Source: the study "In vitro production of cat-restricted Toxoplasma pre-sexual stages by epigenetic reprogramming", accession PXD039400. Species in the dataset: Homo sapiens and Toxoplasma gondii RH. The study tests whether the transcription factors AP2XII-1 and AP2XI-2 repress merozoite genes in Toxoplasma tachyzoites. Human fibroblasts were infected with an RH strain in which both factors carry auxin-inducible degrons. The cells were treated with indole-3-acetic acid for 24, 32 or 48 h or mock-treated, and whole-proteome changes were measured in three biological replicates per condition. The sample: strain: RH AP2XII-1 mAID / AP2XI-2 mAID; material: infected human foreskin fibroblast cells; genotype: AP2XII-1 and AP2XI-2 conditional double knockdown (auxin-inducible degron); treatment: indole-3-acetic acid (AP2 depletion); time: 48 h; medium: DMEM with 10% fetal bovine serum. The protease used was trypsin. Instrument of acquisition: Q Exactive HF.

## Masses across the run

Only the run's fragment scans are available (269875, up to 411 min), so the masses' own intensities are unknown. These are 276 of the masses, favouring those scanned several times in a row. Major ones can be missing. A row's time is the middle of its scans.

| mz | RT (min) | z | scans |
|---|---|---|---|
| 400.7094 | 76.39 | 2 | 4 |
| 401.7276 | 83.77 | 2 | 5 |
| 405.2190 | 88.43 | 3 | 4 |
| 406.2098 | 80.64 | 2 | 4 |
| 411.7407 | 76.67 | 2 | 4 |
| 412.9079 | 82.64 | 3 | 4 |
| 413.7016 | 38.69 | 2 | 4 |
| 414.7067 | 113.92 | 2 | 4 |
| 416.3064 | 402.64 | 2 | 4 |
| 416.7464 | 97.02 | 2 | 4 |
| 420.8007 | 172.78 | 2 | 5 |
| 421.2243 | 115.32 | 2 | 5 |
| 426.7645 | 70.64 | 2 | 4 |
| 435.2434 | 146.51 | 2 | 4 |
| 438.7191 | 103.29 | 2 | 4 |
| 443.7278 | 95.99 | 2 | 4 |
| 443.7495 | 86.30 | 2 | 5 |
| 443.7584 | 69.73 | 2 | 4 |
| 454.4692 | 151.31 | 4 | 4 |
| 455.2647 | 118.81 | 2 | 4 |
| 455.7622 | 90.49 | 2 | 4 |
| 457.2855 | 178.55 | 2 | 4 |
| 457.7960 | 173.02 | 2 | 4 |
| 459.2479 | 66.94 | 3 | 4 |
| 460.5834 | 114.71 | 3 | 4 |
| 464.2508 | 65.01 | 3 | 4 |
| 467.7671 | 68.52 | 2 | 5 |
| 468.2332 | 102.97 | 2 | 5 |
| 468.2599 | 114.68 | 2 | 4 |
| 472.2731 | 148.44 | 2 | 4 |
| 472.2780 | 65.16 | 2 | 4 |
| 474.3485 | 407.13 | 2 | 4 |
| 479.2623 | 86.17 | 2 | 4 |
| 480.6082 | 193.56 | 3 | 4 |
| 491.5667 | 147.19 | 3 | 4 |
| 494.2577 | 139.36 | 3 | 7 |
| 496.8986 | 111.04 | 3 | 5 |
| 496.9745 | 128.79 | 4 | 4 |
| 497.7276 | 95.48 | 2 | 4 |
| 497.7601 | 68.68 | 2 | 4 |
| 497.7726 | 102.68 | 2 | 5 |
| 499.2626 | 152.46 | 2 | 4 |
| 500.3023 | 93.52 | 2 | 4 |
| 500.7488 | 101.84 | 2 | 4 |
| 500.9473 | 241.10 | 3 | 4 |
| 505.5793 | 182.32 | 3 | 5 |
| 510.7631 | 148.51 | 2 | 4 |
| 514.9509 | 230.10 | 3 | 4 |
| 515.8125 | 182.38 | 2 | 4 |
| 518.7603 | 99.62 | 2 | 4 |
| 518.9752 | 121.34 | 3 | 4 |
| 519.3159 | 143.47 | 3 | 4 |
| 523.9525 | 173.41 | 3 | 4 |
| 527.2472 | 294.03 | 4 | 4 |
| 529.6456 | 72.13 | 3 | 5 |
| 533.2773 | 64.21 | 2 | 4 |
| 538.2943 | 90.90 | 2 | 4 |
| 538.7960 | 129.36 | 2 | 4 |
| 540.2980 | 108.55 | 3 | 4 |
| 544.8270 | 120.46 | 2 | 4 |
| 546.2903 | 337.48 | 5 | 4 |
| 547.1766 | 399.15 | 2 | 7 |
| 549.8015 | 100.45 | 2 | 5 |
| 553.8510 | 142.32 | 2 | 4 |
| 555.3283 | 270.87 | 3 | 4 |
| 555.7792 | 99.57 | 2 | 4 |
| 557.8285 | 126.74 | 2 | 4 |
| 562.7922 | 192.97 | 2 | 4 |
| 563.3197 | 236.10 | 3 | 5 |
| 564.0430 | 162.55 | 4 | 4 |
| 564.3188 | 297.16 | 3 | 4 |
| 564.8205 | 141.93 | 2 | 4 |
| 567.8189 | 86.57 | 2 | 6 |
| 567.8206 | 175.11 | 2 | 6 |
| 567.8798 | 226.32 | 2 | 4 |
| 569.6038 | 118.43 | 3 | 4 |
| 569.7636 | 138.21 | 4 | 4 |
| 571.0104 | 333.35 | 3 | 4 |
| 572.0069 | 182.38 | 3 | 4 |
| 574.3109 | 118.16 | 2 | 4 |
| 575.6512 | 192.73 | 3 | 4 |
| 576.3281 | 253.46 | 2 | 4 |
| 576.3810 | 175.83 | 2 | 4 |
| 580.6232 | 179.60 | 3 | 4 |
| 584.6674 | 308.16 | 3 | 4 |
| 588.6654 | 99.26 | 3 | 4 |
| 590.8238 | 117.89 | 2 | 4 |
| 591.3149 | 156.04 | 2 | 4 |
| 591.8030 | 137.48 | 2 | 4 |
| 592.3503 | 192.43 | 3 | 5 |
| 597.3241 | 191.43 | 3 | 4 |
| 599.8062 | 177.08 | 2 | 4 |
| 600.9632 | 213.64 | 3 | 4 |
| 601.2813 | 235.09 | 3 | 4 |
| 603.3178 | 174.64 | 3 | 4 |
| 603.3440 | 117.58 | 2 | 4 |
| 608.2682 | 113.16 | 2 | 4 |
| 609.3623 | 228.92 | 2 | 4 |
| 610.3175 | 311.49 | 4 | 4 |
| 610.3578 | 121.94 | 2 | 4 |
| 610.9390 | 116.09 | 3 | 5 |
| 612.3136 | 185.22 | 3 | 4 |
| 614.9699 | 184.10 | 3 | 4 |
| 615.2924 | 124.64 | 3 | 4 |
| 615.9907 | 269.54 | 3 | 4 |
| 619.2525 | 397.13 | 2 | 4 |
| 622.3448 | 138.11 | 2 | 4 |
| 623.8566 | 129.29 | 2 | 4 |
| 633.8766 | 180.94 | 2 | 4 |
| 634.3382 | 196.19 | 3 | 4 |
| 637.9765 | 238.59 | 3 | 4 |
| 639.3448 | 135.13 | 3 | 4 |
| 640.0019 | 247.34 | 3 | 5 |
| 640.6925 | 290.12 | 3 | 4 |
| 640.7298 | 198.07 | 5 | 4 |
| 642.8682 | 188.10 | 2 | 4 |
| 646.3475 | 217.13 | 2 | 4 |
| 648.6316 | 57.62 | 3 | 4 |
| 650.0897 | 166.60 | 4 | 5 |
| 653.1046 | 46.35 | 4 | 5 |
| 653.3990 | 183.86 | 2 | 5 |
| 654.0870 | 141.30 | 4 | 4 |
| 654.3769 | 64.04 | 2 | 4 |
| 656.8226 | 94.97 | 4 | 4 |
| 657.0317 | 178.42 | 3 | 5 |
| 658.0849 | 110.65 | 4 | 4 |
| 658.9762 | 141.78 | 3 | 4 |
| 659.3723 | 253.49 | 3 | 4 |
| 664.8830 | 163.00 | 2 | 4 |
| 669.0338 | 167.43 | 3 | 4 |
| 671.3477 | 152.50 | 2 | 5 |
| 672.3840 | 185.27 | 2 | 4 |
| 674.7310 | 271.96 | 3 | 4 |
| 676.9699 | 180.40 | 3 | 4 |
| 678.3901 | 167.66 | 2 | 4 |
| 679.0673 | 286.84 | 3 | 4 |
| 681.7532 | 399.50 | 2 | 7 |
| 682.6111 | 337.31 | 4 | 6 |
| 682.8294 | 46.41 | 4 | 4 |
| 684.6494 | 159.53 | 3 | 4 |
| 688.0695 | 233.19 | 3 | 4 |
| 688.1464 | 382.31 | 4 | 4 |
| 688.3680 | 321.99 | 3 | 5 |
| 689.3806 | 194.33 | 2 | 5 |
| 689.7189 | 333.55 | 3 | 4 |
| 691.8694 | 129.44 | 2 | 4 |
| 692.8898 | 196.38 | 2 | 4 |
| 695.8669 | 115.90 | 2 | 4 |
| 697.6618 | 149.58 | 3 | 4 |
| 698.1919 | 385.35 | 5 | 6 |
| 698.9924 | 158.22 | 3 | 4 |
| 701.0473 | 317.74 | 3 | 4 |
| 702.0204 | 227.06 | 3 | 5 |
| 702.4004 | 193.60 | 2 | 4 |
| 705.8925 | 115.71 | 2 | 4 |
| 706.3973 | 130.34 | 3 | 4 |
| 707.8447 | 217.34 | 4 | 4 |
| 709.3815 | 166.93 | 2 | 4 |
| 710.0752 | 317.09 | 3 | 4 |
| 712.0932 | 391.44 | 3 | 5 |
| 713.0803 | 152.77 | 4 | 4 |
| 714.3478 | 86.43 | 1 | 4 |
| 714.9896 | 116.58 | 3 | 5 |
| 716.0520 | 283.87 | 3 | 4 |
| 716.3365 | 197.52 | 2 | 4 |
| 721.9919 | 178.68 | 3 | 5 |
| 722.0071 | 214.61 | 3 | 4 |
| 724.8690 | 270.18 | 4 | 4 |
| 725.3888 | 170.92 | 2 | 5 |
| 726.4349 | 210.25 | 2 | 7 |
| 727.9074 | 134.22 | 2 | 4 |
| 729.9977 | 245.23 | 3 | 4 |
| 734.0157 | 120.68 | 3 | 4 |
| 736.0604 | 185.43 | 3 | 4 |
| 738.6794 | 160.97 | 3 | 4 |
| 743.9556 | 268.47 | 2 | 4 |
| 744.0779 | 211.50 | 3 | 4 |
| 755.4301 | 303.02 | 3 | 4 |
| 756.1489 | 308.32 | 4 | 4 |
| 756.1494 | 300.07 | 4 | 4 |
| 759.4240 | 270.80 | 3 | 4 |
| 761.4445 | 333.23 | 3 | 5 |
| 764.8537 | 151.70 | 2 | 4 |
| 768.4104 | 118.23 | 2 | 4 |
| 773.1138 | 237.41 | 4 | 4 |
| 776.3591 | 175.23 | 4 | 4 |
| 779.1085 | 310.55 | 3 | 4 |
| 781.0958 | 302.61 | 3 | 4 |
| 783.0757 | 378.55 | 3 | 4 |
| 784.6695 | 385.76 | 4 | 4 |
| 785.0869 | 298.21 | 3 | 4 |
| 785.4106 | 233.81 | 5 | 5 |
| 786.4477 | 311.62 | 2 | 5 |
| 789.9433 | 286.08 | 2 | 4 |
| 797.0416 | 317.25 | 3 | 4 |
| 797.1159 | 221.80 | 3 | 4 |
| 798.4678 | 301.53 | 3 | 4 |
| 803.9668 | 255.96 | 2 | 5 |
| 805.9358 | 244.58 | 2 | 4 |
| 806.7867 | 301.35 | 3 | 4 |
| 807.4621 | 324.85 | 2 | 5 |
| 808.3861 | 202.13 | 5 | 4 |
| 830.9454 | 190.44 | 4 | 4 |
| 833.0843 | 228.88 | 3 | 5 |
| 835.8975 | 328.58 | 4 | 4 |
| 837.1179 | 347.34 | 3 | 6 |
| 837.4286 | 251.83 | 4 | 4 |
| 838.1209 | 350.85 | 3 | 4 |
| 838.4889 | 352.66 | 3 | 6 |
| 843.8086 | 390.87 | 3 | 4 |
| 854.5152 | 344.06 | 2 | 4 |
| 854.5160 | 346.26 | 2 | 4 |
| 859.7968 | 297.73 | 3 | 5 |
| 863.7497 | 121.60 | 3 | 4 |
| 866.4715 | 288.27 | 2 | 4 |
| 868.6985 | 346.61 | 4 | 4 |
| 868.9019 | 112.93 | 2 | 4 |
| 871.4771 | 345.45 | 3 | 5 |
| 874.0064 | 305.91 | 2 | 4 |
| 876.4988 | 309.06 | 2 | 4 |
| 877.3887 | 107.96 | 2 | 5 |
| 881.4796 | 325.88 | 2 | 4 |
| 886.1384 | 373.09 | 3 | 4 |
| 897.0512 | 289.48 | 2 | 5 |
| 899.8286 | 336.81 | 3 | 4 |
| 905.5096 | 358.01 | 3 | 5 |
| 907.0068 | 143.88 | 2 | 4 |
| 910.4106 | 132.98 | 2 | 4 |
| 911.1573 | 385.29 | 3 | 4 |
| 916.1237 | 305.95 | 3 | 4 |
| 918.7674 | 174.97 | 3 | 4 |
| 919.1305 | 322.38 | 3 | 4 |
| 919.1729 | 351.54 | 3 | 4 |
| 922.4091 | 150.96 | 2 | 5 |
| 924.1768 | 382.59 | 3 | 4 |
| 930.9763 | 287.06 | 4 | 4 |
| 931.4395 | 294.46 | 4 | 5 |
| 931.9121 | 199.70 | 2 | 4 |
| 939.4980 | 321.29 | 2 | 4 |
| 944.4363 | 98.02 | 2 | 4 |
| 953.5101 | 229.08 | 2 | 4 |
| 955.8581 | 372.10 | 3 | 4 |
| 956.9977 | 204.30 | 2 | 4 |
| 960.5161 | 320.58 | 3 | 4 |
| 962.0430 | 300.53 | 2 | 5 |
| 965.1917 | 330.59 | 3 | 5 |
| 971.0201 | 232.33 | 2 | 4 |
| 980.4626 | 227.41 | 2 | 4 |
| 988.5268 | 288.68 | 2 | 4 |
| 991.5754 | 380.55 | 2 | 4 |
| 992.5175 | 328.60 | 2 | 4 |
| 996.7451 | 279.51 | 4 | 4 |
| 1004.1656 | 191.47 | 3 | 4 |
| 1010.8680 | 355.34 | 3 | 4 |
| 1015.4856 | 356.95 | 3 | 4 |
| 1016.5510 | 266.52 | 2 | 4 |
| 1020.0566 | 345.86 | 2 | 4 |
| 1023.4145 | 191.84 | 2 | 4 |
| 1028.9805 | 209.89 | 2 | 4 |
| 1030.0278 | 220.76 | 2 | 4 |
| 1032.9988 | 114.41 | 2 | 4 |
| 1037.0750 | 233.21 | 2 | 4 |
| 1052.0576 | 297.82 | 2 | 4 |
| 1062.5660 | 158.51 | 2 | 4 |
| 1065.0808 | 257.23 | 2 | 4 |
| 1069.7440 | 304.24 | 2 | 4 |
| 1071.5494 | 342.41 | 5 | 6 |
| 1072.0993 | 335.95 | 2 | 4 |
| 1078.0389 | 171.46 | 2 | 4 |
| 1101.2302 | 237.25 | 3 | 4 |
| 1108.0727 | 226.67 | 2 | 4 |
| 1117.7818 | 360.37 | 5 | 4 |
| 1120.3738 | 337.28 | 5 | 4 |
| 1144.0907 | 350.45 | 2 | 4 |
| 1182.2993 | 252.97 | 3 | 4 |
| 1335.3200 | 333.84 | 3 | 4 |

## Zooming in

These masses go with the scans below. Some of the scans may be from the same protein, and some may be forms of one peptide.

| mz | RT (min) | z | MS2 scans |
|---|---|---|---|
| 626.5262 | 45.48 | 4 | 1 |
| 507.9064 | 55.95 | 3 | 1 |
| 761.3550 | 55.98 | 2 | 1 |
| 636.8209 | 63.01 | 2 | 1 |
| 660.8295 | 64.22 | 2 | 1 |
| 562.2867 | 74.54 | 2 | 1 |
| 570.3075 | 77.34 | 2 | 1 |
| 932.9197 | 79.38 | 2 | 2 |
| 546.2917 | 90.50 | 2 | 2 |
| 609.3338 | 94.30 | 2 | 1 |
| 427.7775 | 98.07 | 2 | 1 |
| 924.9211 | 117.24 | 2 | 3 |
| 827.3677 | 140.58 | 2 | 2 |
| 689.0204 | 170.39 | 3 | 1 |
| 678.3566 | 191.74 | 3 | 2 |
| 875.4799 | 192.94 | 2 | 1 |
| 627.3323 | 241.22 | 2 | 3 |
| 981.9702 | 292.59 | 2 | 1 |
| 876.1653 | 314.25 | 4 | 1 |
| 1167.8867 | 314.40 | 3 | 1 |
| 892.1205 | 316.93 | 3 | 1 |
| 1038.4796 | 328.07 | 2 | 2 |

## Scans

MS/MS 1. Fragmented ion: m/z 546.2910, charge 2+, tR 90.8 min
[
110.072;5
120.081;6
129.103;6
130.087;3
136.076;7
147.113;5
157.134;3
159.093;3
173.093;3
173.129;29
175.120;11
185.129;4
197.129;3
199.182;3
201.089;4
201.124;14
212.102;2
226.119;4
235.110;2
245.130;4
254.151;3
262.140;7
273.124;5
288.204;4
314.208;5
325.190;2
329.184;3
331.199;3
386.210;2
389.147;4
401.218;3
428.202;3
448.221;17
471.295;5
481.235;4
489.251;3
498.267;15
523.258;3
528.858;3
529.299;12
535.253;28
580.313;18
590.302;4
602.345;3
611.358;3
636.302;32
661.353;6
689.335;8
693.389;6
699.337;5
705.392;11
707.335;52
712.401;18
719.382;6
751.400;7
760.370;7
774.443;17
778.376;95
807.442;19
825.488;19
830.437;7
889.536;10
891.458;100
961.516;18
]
Plausible peptides: {"SILAATSWDK": "99%"}
Source protein: Mitotic checkpoint protein BUB3, putative (BN1205_006410, B9PQ50, Toxoplasma gondii)
Peak assignments:
  147.113 y1
  262.140 y2
  448.221 y3
  535.253 y4
  636.302 y5
  707.335 y6
  778.376 y7
  891.458 y8
  201.124 b2
  314.208 b3
  830.437 b8
  129.103 y1-H2O
  130.087 y1-NH3
  760.370 y7-H2O
  173.129 a2
  157.134 internal-LA-CO
  173.093 internal-AT
  185.129 internal-LA
  389.147 internal-SWD
  159.093 immonium W

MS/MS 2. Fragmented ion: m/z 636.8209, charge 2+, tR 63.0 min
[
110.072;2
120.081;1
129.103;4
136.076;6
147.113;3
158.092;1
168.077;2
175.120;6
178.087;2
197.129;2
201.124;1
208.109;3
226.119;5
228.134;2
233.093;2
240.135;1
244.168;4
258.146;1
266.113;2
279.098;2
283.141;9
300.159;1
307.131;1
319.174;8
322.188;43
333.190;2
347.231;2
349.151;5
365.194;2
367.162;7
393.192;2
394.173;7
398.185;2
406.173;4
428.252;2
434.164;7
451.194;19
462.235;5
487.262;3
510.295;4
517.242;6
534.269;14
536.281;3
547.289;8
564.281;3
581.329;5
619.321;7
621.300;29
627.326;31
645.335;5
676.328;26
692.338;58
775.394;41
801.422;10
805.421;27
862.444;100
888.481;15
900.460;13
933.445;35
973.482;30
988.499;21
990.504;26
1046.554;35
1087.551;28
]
Plausible peptides: {"QGPQGLASPDFR": "99%"}
Source protein: Mitotic checkpoint protein BUB3, putative (BN1205_006410, B9PQ50, Toxoplasma gondii)
Peak assignments:
  175.120 y1
  322.188 y2
  534.269 y4
  621.300 y5
  692.338 y6
  805.421 y7
  862.444 y8
  990.504 y9
  1087.551 y10
  283.141 b3
  517.242 y4-NH3
  973.482 y9-NH3
  168.077 b2-H2O
  266.113 b3-NH3
  393.192 b4-H2O
  394.173 b4-NH3
  451.194 b5-NH3
  564.281 b6-NH3
  933.445 b10-H2O
  158.092 a2
  120.081 immonium F
Probably co-isolated: QPGTLVEIDSGR, charge 2, m/z 636.34; its peaks: b2 226.119, y3 319.174, y5 547.289, y6 676.328, y7 775.394, y8 888.481, y10 1046.554

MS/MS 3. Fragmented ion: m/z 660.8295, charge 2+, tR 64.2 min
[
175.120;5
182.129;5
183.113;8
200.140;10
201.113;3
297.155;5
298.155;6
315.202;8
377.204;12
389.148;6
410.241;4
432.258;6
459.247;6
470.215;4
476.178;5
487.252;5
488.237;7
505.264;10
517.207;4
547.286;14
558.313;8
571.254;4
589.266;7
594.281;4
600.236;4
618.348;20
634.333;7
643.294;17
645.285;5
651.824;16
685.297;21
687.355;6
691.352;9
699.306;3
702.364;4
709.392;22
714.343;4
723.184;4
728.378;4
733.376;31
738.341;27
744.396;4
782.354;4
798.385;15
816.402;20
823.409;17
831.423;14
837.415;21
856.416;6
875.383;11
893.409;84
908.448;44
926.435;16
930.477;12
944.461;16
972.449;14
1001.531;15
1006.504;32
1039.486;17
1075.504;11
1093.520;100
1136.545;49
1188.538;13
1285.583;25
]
Plausible peptides: {"QVSLC[+57.0215]DLQTEK": "99%"}
Source protein: Mitotic checkpoint protein BUB3, putative (BN1205_006410, B9PQ50, Toxoplasma gondii)
Peak assignments:
  377.204 y3
  505.264 y4
  618.348 y5
  733.376 y6
  893.409 y7
  1006.504 y8
  1093.520 y9
  816.402 b7
  944.461 b8
  487.252 y4-H2O
  488.237 y4-NH3
  875.383 y7-H2O
  1075.504 y9-H2O
  297.155 b3-H2O
  410.241 b4-H2O
  571.254 b5-NH3
  685.297 b6-H2O
  798.385 b7-H2O
  926.435 b8-H2O
  200.140 a2
  651.824 precursor-H2O 2+
  389.148 internal-LC[+57.0215]D
  517.207 internal-C[+57.0215]DLQ

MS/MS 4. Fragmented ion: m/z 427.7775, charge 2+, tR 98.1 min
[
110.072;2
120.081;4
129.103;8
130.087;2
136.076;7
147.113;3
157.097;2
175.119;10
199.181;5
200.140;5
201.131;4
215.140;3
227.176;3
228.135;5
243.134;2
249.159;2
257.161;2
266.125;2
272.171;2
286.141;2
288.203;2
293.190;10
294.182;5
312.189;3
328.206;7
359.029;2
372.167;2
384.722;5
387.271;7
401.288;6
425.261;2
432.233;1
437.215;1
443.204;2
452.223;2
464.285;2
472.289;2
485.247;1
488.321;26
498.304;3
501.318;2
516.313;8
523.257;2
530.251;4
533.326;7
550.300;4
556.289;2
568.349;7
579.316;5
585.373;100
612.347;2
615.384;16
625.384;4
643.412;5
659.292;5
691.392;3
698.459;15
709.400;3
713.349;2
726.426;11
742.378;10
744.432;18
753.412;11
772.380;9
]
Plausible peptides: {"GVLPTLVR": "99%"}
Source protein: Carrier superfamily protein (BN1205_003460, B6KH56, Toxoplasma gondii)
Peak assignments:
  175.119 y1
  387.271 y3
  488.321 y4
  585.373 y5
  293.190 y5 2+
  698.459 y6
  157.097 b2
  257.161 y2-NH3
  568.349 y5-NH3
  129.103 a2
  215.140 internal-TL

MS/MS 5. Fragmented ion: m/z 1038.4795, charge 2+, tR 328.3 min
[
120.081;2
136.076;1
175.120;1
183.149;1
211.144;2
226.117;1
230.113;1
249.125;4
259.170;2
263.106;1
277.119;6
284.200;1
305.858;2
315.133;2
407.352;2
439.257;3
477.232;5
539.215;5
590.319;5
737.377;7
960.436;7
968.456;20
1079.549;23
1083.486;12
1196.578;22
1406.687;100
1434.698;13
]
Plausible peptides: {"FEFDMPLLDAC[+57.0215]FLGDSAK": "99%"}
Source protein: Mitotic checkpoint protein BUB3, putative (BN1205_006410, B9PQ50, Toxoplasma gondii)
Peak assignments:
  477.232 y5
  590.319 y6
  737.377 y7
  968.456 y9
  1083.486 y10
  1196.578 y11
  1406.687 y13
  277.119 b2
  539.215 b4
  249.125 a2
  183.149 internal-PL-CO
  211.144 internal-PL
  439.257 internal-PLLD
  120.081 immonium F

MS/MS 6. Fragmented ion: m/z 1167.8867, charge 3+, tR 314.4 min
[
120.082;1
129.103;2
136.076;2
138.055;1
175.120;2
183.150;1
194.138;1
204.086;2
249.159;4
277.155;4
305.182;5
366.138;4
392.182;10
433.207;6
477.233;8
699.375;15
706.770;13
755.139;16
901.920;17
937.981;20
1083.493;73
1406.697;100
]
Plausible peptides: {"IYDVDANEQLHKFEFDMPLLDAC[+57.0215]FLGDSAK": "60%", "none of these": "40%"}
Source protein: Mitotic checkpoint protein BUB3, putative (BN1205_006410, B9PQ50, Toxoplasma gondii), if the peptide is right
Peak assignments:
  305.182 y3
  477.233 y5
  1406.697 y13
  277.155 b2
  392.182 b3
  129.103 y1-H2O
  249.159 a2
  433.207 internal-FLGD
  120.082 immonium F
  136.076 immonium Y

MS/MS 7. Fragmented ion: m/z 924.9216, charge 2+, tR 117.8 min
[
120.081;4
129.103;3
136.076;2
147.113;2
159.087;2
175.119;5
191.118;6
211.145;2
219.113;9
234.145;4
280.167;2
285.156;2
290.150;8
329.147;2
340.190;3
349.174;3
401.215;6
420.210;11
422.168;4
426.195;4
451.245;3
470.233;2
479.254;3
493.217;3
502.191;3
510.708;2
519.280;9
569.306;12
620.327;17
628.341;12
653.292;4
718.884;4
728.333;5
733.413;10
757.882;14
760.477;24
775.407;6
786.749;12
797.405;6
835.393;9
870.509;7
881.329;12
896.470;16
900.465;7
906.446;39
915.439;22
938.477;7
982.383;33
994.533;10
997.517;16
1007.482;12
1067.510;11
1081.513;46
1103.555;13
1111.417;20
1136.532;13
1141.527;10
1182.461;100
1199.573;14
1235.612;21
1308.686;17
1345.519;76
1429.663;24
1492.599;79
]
Plausible peptides: {"AFAMDNSDTYLTVADSK": "99%"}
Source protein: Mitotic checkpoint protein BUB3, putative (BN1205_006410, B9PQ50, Toxoplasma gondii)
Peak assignments:
  147.113 y1
  234.145 y2
  349.174 y3
  420.210 y4
  519.280 y5
  620.327 y6
  733.413 y7
  896.470 y8
  997.517 y9
  1199.573 y11
  219.113 b2
  290.150 b3
  129.103 y1-H2O
  191.118 a2
  120.081 immonium F
  136.076 immonium Y

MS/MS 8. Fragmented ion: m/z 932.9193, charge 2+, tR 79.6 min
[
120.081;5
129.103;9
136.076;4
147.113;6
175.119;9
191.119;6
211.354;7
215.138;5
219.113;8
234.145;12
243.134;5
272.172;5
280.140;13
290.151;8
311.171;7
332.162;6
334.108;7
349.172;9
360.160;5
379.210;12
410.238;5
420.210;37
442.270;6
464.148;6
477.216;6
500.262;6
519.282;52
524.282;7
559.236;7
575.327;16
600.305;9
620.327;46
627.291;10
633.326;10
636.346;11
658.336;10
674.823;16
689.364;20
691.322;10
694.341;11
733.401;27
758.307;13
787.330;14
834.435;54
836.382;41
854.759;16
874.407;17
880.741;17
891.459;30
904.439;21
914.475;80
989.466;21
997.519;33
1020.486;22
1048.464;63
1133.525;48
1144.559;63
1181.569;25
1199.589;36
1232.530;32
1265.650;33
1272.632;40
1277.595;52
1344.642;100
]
Against scan 7, this peptide measures about 16.00 Da heavier. Shared peaks include scan 7's y2, y3, y4, y5, y6, y7, y9 and y11.
Plausible peptides: {"AFAM[+15.9949]DNSDTYLTVADSK": "99%"}
Source protein: Mitotic checkpoint protein BUB3, putative (BN1205_006410, B9PQ50, Toxoplasma gondii)
Peak assignments:
  147.113 y1
  234.145 y2
  349.172 y3
  420.210 y4
  519.282 y5
  620.327 y6
  733.401 y7
  997.519 y9
  1199.589 y11
  600.305 y11 2+
  219.113 b2
  290.151 b3
  129.103 y1-H2O
  1181.569 y11-H2O
  191.119 a2
  334.108 internal-AM[+15.9949]D
  464.148 internal-M[+15.9949]DNS
  120.081 immonium F
  136.076 immonium Y

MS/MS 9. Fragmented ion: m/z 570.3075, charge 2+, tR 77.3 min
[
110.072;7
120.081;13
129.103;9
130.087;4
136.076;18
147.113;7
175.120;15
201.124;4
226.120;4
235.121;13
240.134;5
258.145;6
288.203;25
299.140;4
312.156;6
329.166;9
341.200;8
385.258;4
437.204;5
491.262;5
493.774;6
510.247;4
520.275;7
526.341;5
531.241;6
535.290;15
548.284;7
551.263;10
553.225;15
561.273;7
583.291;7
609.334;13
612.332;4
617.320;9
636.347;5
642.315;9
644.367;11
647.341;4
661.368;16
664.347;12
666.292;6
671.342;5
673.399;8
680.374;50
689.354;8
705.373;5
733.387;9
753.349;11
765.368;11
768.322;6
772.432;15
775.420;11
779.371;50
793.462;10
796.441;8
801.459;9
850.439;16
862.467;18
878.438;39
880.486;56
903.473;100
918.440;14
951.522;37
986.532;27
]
Plausible peptides: {"TSASLATSFVR": "99%"}
Source protein: Uncharacterized protein (TGRH88_038480, A0A7J6JXK1, Toxoplasma gondii)
Peak assignments:
  175.120 y1
  609.334 y5
  680.374 y6
  793.462 y7
  880.486 y8
  951.522 y9
  491.262 y4-NH3
  862.467 y8-H2O
  120.081 immonium F

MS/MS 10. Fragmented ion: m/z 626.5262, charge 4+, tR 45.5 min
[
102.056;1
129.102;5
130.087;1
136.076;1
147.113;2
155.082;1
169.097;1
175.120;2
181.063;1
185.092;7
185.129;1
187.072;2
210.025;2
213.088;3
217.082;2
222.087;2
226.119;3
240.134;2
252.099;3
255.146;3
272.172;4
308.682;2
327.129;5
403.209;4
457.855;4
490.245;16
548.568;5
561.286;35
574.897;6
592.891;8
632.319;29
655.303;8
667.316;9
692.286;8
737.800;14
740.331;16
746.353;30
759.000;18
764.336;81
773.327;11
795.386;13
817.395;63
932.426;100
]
Plausible peptides: {"DPGGEAGREDESENKDANAASMPR": "99%"}
Source protein: Uncharacterized protein (TGRH88_038480, A0A7J6JXK1, Toxoplasma gondii)
Peak assignments:
  175.120 y1
  272.172 y2
  403.209 y3
  490.245 y4
  561.286 y5
  632.319 y6
  746.353 y7
  817.395 y8
  932.426 y9
  764.336 y22 3+
  213.088 b2
  327.129 b4
  740.331 b8
  255.146 y2-NH3
  252.099 b3-H2O
  185.092 a2
  155.082 internal-PG
  187.072 internal-GE
  217.082 internal-ES
  102.056 immonium E

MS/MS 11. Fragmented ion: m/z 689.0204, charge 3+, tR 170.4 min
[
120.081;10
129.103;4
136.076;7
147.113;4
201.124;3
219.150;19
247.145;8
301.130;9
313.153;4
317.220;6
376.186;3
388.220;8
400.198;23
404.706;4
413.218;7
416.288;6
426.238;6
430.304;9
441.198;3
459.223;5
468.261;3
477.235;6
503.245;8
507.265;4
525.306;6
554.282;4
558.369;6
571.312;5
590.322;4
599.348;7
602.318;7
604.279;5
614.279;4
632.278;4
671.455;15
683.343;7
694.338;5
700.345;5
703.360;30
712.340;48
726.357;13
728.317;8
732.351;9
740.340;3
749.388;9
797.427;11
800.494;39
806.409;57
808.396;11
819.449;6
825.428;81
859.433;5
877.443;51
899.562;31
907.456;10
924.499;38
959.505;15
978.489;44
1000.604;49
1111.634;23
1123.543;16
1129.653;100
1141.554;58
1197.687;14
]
Plausible peptides: {"YHVPTNLVYTAGW[+31.9898]DGIVK": "85%", "none of these": "15%"}
Source protein: Mitotic checkpoint protein BUB3, putative (BN1205_006410, B9PQ50, Toxoplasma gondii)
Peak assignments:
  147.113 y1
  416.288 y4
  749.388 y6
  806.409 y7
  877.443 y8
  978.489 y9
  1141.554 y10
  301.130 b2
  400.198 b3
  712.340 b6
  825.428 b7
  413.218 b7 2+
  924.499 b8
  129.103 y1-H2O
  732.351 y6-NH3
  859.433 y8-H2O
  1123.543 y10-H2O
  694.338 b6-H2O
  808.396 b7-NH3
  404.706 b7-NH3 2+
  683.343 precursor-NH3 3+
  313.153 internal-PTN
  426.238 internal-PTNL
  525.306 internal-PTNLV
  136.076 immonium Y

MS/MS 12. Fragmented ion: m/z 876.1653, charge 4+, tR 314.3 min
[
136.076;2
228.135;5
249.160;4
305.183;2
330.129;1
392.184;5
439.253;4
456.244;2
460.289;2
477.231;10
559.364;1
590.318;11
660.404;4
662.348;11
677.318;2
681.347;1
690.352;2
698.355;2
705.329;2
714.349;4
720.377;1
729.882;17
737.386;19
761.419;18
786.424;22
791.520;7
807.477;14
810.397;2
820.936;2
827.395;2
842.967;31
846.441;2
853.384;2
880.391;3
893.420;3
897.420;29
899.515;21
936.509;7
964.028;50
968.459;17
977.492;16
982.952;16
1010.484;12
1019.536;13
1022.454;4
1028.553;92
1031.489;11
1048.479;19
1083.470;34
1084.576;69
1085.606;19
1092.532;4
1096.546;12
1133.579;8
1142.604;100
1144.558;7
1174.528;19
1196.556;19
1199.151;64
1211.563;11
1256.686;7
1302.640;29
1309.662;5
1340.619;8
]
Compared with scan 5, the neutral mass is about 1425.69 Da heavier. The peaks in common include scan 5's y5, y6, y7, y9, y10 and y11.
Plausible peptides: {"IYDVDANEQLHKFEFDMPLLDAC[+57.0215]FLGDSAK": "90%"}
Source protein: Mitotic checkpoint protein BUB3, putative (BN1205_006410, B9PQ50, Toxoplasma gondii)
Peak assignments:
  305.183 y3
  477.231 y5
  590.318 y6
  737.386 y7
  897.420 y8
  968.459 y9
  1083.470 y10
  1196.556 y11
  1309.662 y12
  392.184 b3
  677.318 b6
  1048.479 b9
  982.952 b16 2+
  880.391 y8-NH3
  705.329 b12-NH3 2+
  1144.558 b19-H2O 2+
  249.160 a2
  330.129 internal-DVD
  136.076 immonium Y
Probably co-isolated: ETGLSHLC[+57.0215]EFIEDC[+57.0215]EFTVLATR, charge 3, m/z 876.41; its peaks: y4 460.289, y6 660.404, y7 807.477, y9 1096.546, b10 1174.528, y11 1340.619

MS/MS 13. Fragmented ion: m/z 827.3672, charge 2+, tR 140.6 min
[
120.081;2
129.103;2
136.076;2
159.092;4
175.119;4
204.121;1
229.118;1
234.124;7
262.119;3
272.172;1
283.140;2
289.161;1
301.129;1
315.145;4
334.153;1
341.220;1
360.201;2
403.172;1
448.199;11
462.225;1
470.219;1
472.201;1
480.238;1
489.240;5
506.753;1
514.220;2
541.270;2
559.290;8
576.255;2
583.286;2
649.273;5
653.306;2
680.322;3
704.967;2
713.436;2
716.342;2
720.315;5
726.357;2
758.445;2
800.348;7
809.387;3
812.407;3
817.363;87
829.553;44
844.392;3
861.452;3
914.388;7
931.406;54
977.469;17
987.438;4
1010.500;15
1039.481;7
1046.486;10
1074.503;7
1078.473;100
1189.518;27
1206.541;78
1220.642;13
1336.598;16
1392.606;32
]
Plausible peptides: {"NFWQFNPAC[+57.0215]EANR": "99%"}
Source protein: Carrier superfamily protein (BN1205_003460, B6KH56, Toxoplasma gondii)
Peak assignments:
  175.119 y1
  289.161 y2
  360.201 y3
  489.240 y4
  649.273 y5
  720.315 y6
  817.363 y7
  931.406 y8
  1078.473 y9
  1206.541 y10
  1392.606 y11
  262.119 b2
  448.199 b3
  576.255 b4
  800.348 y7-NH3
  914.388 y8-NH3
  1189.518 y10-NH3
  987.438 b8-H2O
  234.124 a2
  283.140 internal-NPA
  315.145 internal-WQ
  334.153 internal-FW
  120.081 immonium F
  159.092 immonium W

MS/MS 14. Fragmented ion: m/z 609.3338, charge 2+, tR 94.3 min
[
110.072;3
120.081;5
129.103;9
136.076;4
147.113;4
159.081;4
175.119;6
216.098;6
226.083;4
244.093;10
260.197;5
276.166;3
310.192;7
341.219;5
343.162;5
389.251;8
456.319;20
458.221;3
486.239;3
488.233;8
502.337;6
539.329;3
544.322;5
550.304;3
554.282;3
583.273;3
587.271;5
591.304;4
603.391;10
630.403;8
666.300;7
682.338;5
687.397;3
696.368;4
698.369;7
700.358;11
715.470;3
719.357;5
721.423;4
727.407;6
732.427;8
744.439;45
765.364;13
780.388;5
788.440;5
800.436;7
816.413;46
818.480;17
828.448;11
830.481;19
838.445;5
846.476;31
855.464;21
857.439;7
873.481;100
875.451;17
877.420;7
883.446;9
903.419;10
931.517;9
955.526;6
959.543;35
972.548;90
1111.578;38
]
Plausible peptides: {"SANVNEFPVLK": "70%", "none of these": "30%"}
Source protein: Exportin-2 (CSE1L, P55060, Homo sapiens), if the peptide is right
Peak assignments:
  147.113 y1
  260.197 y2
  456.319 y4
  603.391 y5
  732.427 y6
  846.476 y7
  486.239 b5
  129.103 y1-H2O
  120.081 immonium F

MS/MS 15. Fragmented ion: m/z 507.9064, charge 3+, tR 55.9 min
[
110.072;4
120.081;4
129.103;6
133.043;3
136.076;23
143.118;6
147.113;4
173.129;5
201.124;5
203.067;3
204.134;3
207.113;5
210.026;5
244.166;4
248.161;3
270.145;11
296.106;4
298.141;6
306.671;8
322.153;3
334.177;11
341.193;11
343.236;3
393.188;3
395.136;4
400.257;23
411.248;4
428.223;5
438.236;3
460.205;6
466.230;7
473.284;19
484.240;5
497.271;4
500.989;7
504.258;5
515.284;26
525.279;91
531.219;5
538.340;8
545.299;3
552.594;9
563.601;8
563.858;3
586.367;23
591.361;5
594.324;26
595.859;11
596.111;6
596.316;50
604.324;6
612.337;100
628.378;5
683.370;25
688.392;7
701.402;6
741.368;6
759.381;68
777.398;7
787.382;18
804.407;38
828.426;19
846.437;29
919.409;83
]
Plausible peptides: {"DSISSLC[+57.0215]YAPSHGK": "99%"}
Source protein: Mitotic checkpoint protein BUB3, putative (BN1205_006410, B9PQ50, Toxoplasma gondii)
Peak assignments:
  147.113 y1
  204.134 y2
  341.193 y3
  428.223 y4
  525.279 y5
  596.316 y6
  759.381 y7
  919.409 y8
  460.205 y8 2+
  203.067 b2
  129.103 y1-H2O
  741.368 y7-H2O
  298.141 b3-H2O
  322.153 internal-PSH
  393.188 internal-APSH
  395.136 internal-C[+57.0215]YA
  110.072 immonium H
  133.043 immonium C(cam)
  136.076 immonium Y

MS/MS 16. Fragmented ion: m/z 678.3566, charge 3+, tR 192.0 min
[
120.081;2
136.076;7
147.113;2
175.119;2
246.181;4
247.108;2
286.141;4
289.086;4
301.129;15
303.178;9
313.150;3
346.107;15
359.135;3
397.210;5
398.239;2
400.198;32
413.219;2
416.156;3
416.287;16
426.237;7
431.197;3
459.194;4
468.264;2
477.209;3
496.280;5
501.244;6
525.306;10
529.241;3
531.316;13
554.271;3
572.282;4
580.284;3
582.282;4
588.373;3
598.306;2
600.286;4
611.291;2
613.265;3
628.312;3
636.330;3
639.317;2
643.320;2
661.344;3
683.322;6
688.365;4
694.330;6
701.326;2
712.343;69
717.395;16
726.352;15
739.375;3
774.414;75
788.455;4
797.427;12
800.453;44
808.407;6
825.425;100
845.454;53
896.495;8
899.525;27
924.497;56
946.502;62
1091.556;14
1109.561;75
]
Relative to scan 11, this peptide measures about 31.99 Da lighter. The peaks in common include scan 11's b2, b3, b6, b7, b7 2+, b8, y1 and y4. Shifted by that mass: that scan's y6 to 717.395, y7 to 774.414, y8 to 845.454, y9 to 946.502, y10 to 1109.561.
Plausible peptides: {"YHVPTNLVYTAGWDGIVK": "99%"}
Source protein: Mitotic checkpoint protein BUB3, putative (BN1205_006410, B9PQ50, Toxoplasma gondii)
Peak assignments:
  147.113 y1
  246.181 y2
  416.287 y4
  531.316 y5
  717.395 y6
  774.414 y7
  845.454 y8
  946.502 y9
  1109.561 y10
  301.129 b2
  400.198 b3
  598.306 b5
  712.343 b6
  825.425 b7
  413.219 b7 2+
  924.497 b8
  1091.556 y10-H2O
  580.284 b5-H2O
  694.330 b6-H2O
  808.407 b7-NH3
  797.427 a7
  896.495 a8
  286.141 internal-DGI
  313.150 internal-PTN
  359.135 internal-GWD
  416.156 internal-GWDG
  426.237 internal-PTNL
  525.306 internal-PTNLV
  688.365 internal-PTNLVY
  136.076 immonium Y

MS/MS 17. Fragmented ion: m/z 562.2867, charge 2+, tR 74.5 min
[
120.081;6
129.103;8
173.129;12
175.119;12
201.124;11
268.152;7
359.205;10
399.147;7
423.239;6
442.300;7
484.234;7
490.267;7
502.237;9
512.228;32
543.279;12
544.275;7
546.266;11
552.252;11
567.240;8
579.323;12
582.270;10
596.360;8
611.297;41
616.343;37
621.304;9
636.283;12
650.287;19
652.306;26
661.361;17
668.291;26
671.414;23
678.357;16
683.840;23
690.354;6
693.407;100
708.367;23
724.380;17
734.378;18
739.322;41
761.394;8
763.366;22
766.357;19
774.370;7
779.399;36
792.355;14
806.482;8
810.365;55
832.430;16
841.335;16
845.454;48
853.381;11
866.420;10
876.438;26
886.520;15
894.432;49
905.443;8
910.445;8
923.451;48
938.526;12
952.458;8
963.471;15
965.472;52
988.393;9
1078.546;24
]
Relative to scan 1, this peptide measures about 31.99 Da heavier. Recurring here: that scan's b2. Moved by the same mass: scan 1's y4 to 567.240, y5 to 668.291, y6 to 739.322, y7 to 810.365, y8 to 923.451.
Plausible peptides: {"SILAATSW[+31.9898]DK": "85%", "none of these": "15%"}
Source protein: Mitotic checkpoint protein BUB3, putative (BN1205_006410, B9PQ50, Toxoplasma gondii)
Peak assignments:
  567.240 y4
  668.291 y5
  739.322 y6
  810.365 y7
  923.451 y8
  201.124 b2
  129.103 y1-H2O
  792.355 y7-H2O
  905.443 y8-H2O
  173.129 a2

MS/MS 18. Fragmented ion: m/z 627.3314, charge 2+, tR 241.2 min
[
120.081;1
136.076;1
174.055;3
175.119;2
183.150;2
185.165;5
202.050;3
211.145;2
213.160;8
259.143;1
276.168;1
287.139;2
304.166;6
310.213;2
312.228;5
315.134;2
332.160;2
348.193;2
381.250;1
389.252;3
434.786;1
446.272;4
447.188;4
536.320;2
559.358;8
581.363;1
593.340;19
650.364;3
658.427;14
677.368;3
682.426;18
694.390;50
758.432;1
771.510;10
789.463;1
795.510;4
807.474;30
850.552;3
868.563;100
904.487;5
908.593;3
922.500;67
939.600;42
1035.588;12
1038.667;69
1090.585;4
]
Plausible peptides: no peptide assigned
Seems to contain ions of: LVVAPLVLSAIR, charge 2, m/z 625.91; its peaks: y1 175.119, b2 213.160, b3 312.228, y4 446.272, y5 559.358, y6 658.427, y7 771.510, y8 868.563, y9 939.600, y10 1038.667

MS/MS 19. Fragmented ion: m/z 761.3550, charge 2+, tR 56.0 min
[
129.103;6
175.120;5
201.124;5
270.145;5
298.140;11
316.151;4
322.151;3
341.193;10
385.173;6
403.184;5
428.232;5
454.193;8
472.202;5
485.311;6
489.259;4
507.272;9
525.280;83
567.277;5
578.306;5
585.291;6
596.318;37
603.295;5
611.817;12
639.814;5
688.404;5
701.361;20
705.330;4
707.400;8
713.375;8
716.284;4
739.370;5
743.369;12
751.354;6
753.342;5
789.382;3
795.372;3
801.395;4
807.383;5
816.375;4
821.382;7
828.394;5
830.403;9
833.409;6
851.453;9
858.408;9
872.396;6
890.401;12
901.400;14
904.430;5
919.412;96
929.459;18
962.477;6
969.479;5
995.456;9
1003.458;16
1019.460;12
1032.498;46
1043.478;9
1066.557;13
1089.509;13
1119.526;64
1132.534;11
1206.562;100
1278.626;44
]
Same neutral mass as scan 15, at another charge and at about the same time. Recurring here: scan 15's y3, y4, y5, y6 and y8.
Plausible peptides: {"DSISSLC[+57.0215]YAPSHGK": "99%"}
Source protein: Mitotic checkpoint protein BUB3, putative (BN1205_006410, B9PQ50, Toxoplasma gondii)
Peak assignments:
  341.193 y3
  428.232 y4
  525.280 y5
  596.318 y6
  919.412 y8
  1032.498 y9
  1119.526 y10
  1206.562 y11
  316.151 b3
  403.184 b4
  603.295 b6
  129.103 y1-H2O
  507.272 y5-H2O
  578.306 y6-H2O
  901.400 y8-H2O
  298.140 b3-H2O
  385.173 b4-H2O
  472.202 b5-H2O
  585.291 b6-H2O
  201.124 internal-SI
  322.151 internal-PSH

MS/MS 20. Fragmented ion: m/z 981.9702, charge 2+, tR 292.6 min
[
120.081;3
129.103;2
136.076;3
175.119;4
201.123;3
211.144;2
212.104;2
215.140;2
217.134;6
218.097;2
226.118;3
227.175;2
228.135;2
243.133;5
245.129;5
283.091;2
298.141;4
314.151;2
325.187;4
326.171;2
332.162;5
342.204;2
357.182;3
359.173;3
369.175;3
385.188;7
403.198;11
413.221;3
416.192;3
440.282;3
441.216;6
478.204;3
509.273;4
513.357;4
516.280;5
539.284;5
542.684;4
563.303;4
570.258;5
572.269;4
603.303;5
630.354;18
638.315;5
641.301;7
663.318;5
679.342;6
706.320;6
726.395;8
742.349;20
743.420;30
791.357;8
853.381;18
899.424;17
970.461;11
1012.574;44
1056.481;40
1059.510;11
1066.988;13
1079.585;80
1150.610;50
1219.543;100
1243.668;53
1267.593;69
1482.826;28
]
Plausible peptides: {"DLPFSAIYWQTAEYMK": "90%"}
Source protein: Carrier superfamily protein (BN1205_003460, B6KH56, Toxoplasma gondii)
Peak assignments:
  441.216 y3
  570.258 y4
  641.301 y5
  742.349 y6
  1056.481 y8
  1219.543 y9
  326.171 b3
  129.103 y1-H2O
  853.381 y7-NH3
  201.123 a2
  314.151 internal-PFS-H2O
  332.162 internal-PFS
  403.198 internal-PFSA
  416.192 internal-WQT
  516.280 internal-PFSAI
  679.342 internal-PFSAIY
  120.081 immonium F
  136.076 immonium Y

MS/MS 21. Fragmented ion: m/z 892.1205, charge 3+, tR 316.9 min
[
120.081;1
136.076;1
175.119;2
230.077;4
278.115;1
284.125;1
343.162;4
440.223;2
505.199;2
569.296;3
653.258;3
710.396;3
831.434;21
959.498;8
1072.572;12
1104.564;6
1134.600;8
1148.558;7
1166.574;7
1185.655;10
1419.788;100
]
Plausible peptides: {"NDIPSSYM[+15.9949]ALFPHLLQPVLW[+31.9898]ER": "35%", "none of these": "65%"}
Source protein: Exportin-2 (CSE1L, P55060, Homo sapiens), if the peptide is right
Peak assignments:
  175.119 y1
  831.434 y6
  959.498 y7
  1072.572 y8
  1185.655 y9
  1419.788 y11
  710.396 y11 2+
  1166.574 y19 2+
  230.077 b2
  343.162 b3
  440.223 b4
  505.199 y3-NH3
  1134.600 y19-CH4SO 2+
  653.258 internal-PSSYM[+15.9949]A
  120.081 immonium F
  136.076 immonium Y

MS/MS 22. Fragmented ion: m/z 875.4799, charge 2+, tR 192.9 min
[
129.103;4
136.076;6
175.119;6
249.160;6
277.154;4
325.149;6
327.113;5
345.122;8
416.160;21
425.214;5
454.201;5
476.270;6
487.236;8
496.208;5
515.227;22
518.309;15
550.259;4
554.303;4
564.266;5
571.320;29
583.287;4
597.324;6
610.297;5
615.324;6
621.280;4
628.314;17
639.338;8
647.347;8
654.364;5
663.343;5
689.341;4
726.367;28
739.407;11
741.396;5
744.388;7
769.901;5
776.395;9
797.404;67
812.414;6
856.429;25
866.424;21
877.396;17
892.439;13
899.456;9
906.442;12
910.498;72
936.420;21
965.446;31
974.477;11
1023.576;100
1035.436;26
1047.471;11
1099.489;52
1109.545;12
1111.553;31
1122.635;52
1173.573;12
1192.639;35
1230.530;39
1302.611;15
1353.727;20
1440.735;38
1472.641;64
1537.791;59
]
Plausible peptides: {"IVPSC[+57.0215]AVLLASYEVTK": "99%"}
Source protein: Carrier superfamily protein (BN1205_003460, B6KH56, Toxoplasma gondii)
Peak assignments:
  476.270 y4
  639.338 y5
  726.367 y6
  797.404 y7
  910.498 y8
  1023.576 y9
  1122.635 y10
  1353.727 y12
  1440.735 y13
  1537.791 y14
  628.314 b6
  129.103 y1-H2O
  610.297 b6-H2O
  327.113 internal-PSC[+57.0215]-H2O
  345.122 internal-PSC[+57.0215]
  416.160 internal-PSC[+57.0215]A
  515.227 internal-PSC[+57.0215]AV
  136.076 immonium Y

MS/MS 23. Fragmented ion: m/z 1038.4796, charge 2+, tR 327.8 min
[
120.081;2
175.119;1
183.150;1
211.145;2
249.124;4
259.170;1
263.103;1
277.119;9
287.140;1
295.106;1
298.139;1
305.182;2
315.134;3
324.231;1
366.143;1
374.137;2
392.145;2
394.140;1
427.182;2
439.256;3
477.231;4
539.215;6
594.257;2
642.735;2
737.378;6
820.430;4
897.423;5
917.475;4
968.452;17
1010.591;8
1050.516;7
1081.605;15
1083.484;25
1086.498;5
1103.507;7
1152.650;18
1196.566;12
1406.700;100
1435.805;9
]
The same precursor as scan 5. Shared peaks include that scan's b2, b4, y5, y7, y9, y10, y11 and y13.
Plausible peptides: {"FEFDMPLLDAC[+57.0215]FLGDSAK": "95%"}
Source protein: Mitotic checkpoint protein BUB3, putative (BN1205_006410, B9PQ50, Toxoplasma gondii)
Peak assignments:
  305.182 y3
  477.231 y5
  737.378 y7
  897.423 y8
  968.452 y9
  1083.484 y10
  1196.566 y11
  1406.700 y13
  277.119 b2
  539.215 b4
  249.124 a2
  183.150 internal-PL-CO
  211.145 internal-PL
  263.103 internal-FD
  324.231 internal-PLL
  374.137 internal-EFD-H2O
  392.145 internal-EFD
  439.256 internal-PLLD
  120.081 immonium F

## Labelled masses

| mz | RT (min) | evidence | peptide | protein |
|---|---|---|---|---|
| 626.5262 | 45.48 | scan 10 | DPGGEAGREDESENKDANAASMPR | Uncharacterized protein (A0A7J6JXK1) |
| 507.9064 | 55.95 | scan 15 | DSISSLC[+57.0215]YAPSHGK | Mitotic checkpoint protein BUB3, putative (B9PQ50) |
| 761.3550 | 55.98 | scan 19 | DSISSLC[+57.0215]YAPSHGK | Mitotic checkpoint protein BUB3, putative (B9PQ50) |
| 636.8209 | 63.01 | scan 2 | QGPQGLASPDFR | Mitotic checkpoint protein BUB3, putative (B9PQ50) |
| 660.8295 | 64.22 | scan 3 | QVSLC[+57.0215]DLQTEK | Mitotic checkpoint protein BUB3, putative (B9PQ50) |
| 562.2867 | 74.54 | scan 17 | SILAATSW[+31.9898]DK | Mitotic checkpoint protein BUB3, putative (B9PQ50) |
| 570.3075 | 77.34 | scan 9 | TSASLATSFVR | Uncharacterized protein (A0A7J6JXK1) |
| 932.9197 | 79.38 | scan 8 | AFAM[+15.9949]DNSDTYLTVADSK | Mitotic checkpoint protein BUB3, putative (B9PQ50) |
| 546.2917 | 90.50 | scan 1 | SILAATSWDK | Mitotic checkpoint protein BUB3, putative (B9PQ50) |
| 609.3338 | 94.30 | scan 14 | SANVNEFPVLK (uncertain) | CSE1L, if the peptide is right |
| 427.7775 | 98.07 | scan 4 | GVLPTLVR | Carrier superfamily protein (B6KH56) |
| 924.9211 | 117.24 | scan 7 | AFAMDNSDTYLTVADSK | Mitotic checkpoint protein BUB3, putative (B9PQ50) |
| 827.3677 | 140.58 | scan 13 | NFWQFNPAC[+57.0215]EANR | Carrier superfamily protein (B6KH56) |
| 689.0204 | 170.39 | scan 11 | YHVPTNLVYTAGW[+31.9898]DGIVK | Mitotic checkpoint protein BUB3, putative (B9PQ50) |
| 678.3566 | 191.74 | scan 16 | YHVPTNLVYTAGWDGIVK | Mitotic checkpoint protein BUB3, putative (B9PQ50) |
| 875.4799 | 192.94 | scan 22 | IVPSC[+57.0215]AVLLASYEVTK | Carrier superfamily protein (B6KH56) |
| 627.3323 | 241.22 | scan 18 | no label | - |
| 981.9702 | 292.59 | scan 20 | DLPFSAIYWQTAEYMK | Carrier superfamily protein (B6KH56) |
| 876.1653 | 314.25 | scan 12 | IYDVDANEQLHKFEFDMPLLDAC[+57.0215]FLGDSAK | Mitotic checkpoint protein BUB3, putative (B9PQ50) |
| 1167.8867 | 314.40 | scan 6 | IYDVDANEQLHKFEFDMPLLDAC[+57.0215]FLGDSAK (uncertain) | Mitotic checkpoint protein BUB3, putative (B9PQ50), if the peptide is right |
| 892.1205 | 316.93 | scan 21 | NDIPSSYM[+15.9949]ALFPHLLQPVLW[+31.9898]ER (only a guess) | CSE1L, if the peptide is right |
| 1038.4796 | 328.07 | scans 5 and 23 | FEFDMPLLDAC[+57.0215]FLGDSAK | Mitotic checkpoint protein BUB3, putative (B9PQ50) |

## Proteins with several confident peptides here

- Scans 1, 2, 3, 5, 7, 8, 11, 12, 15, 16, 17, 19 and 23: 8 peptides of Mitotic checkpoint protein BUB3, putative (BN1205_006410, B9PQ50, Toxoplasma gondii). These scans cover residues 11-34, 38-67, 76-86, 102-119, 140-156 and 166-177 of its 332 residues. Scan 6 may belong here too.
- Scans 4, 13, 20 and 22: 4 peptides of Carrier superfamily protein (BN1205_003460, B6KH56, Toxoplasma gondii). These scans cover residues 29-41, 150-173 and 332-347 of its 358 residues.
- Scans 9 and 10: 2 peptides of Uncharacterized protein (TGRH88_038480, A0A7J6JXK1, Toxoplasma gondii). These scans cover residues 596-619 and 777-787 of its 1386 residues.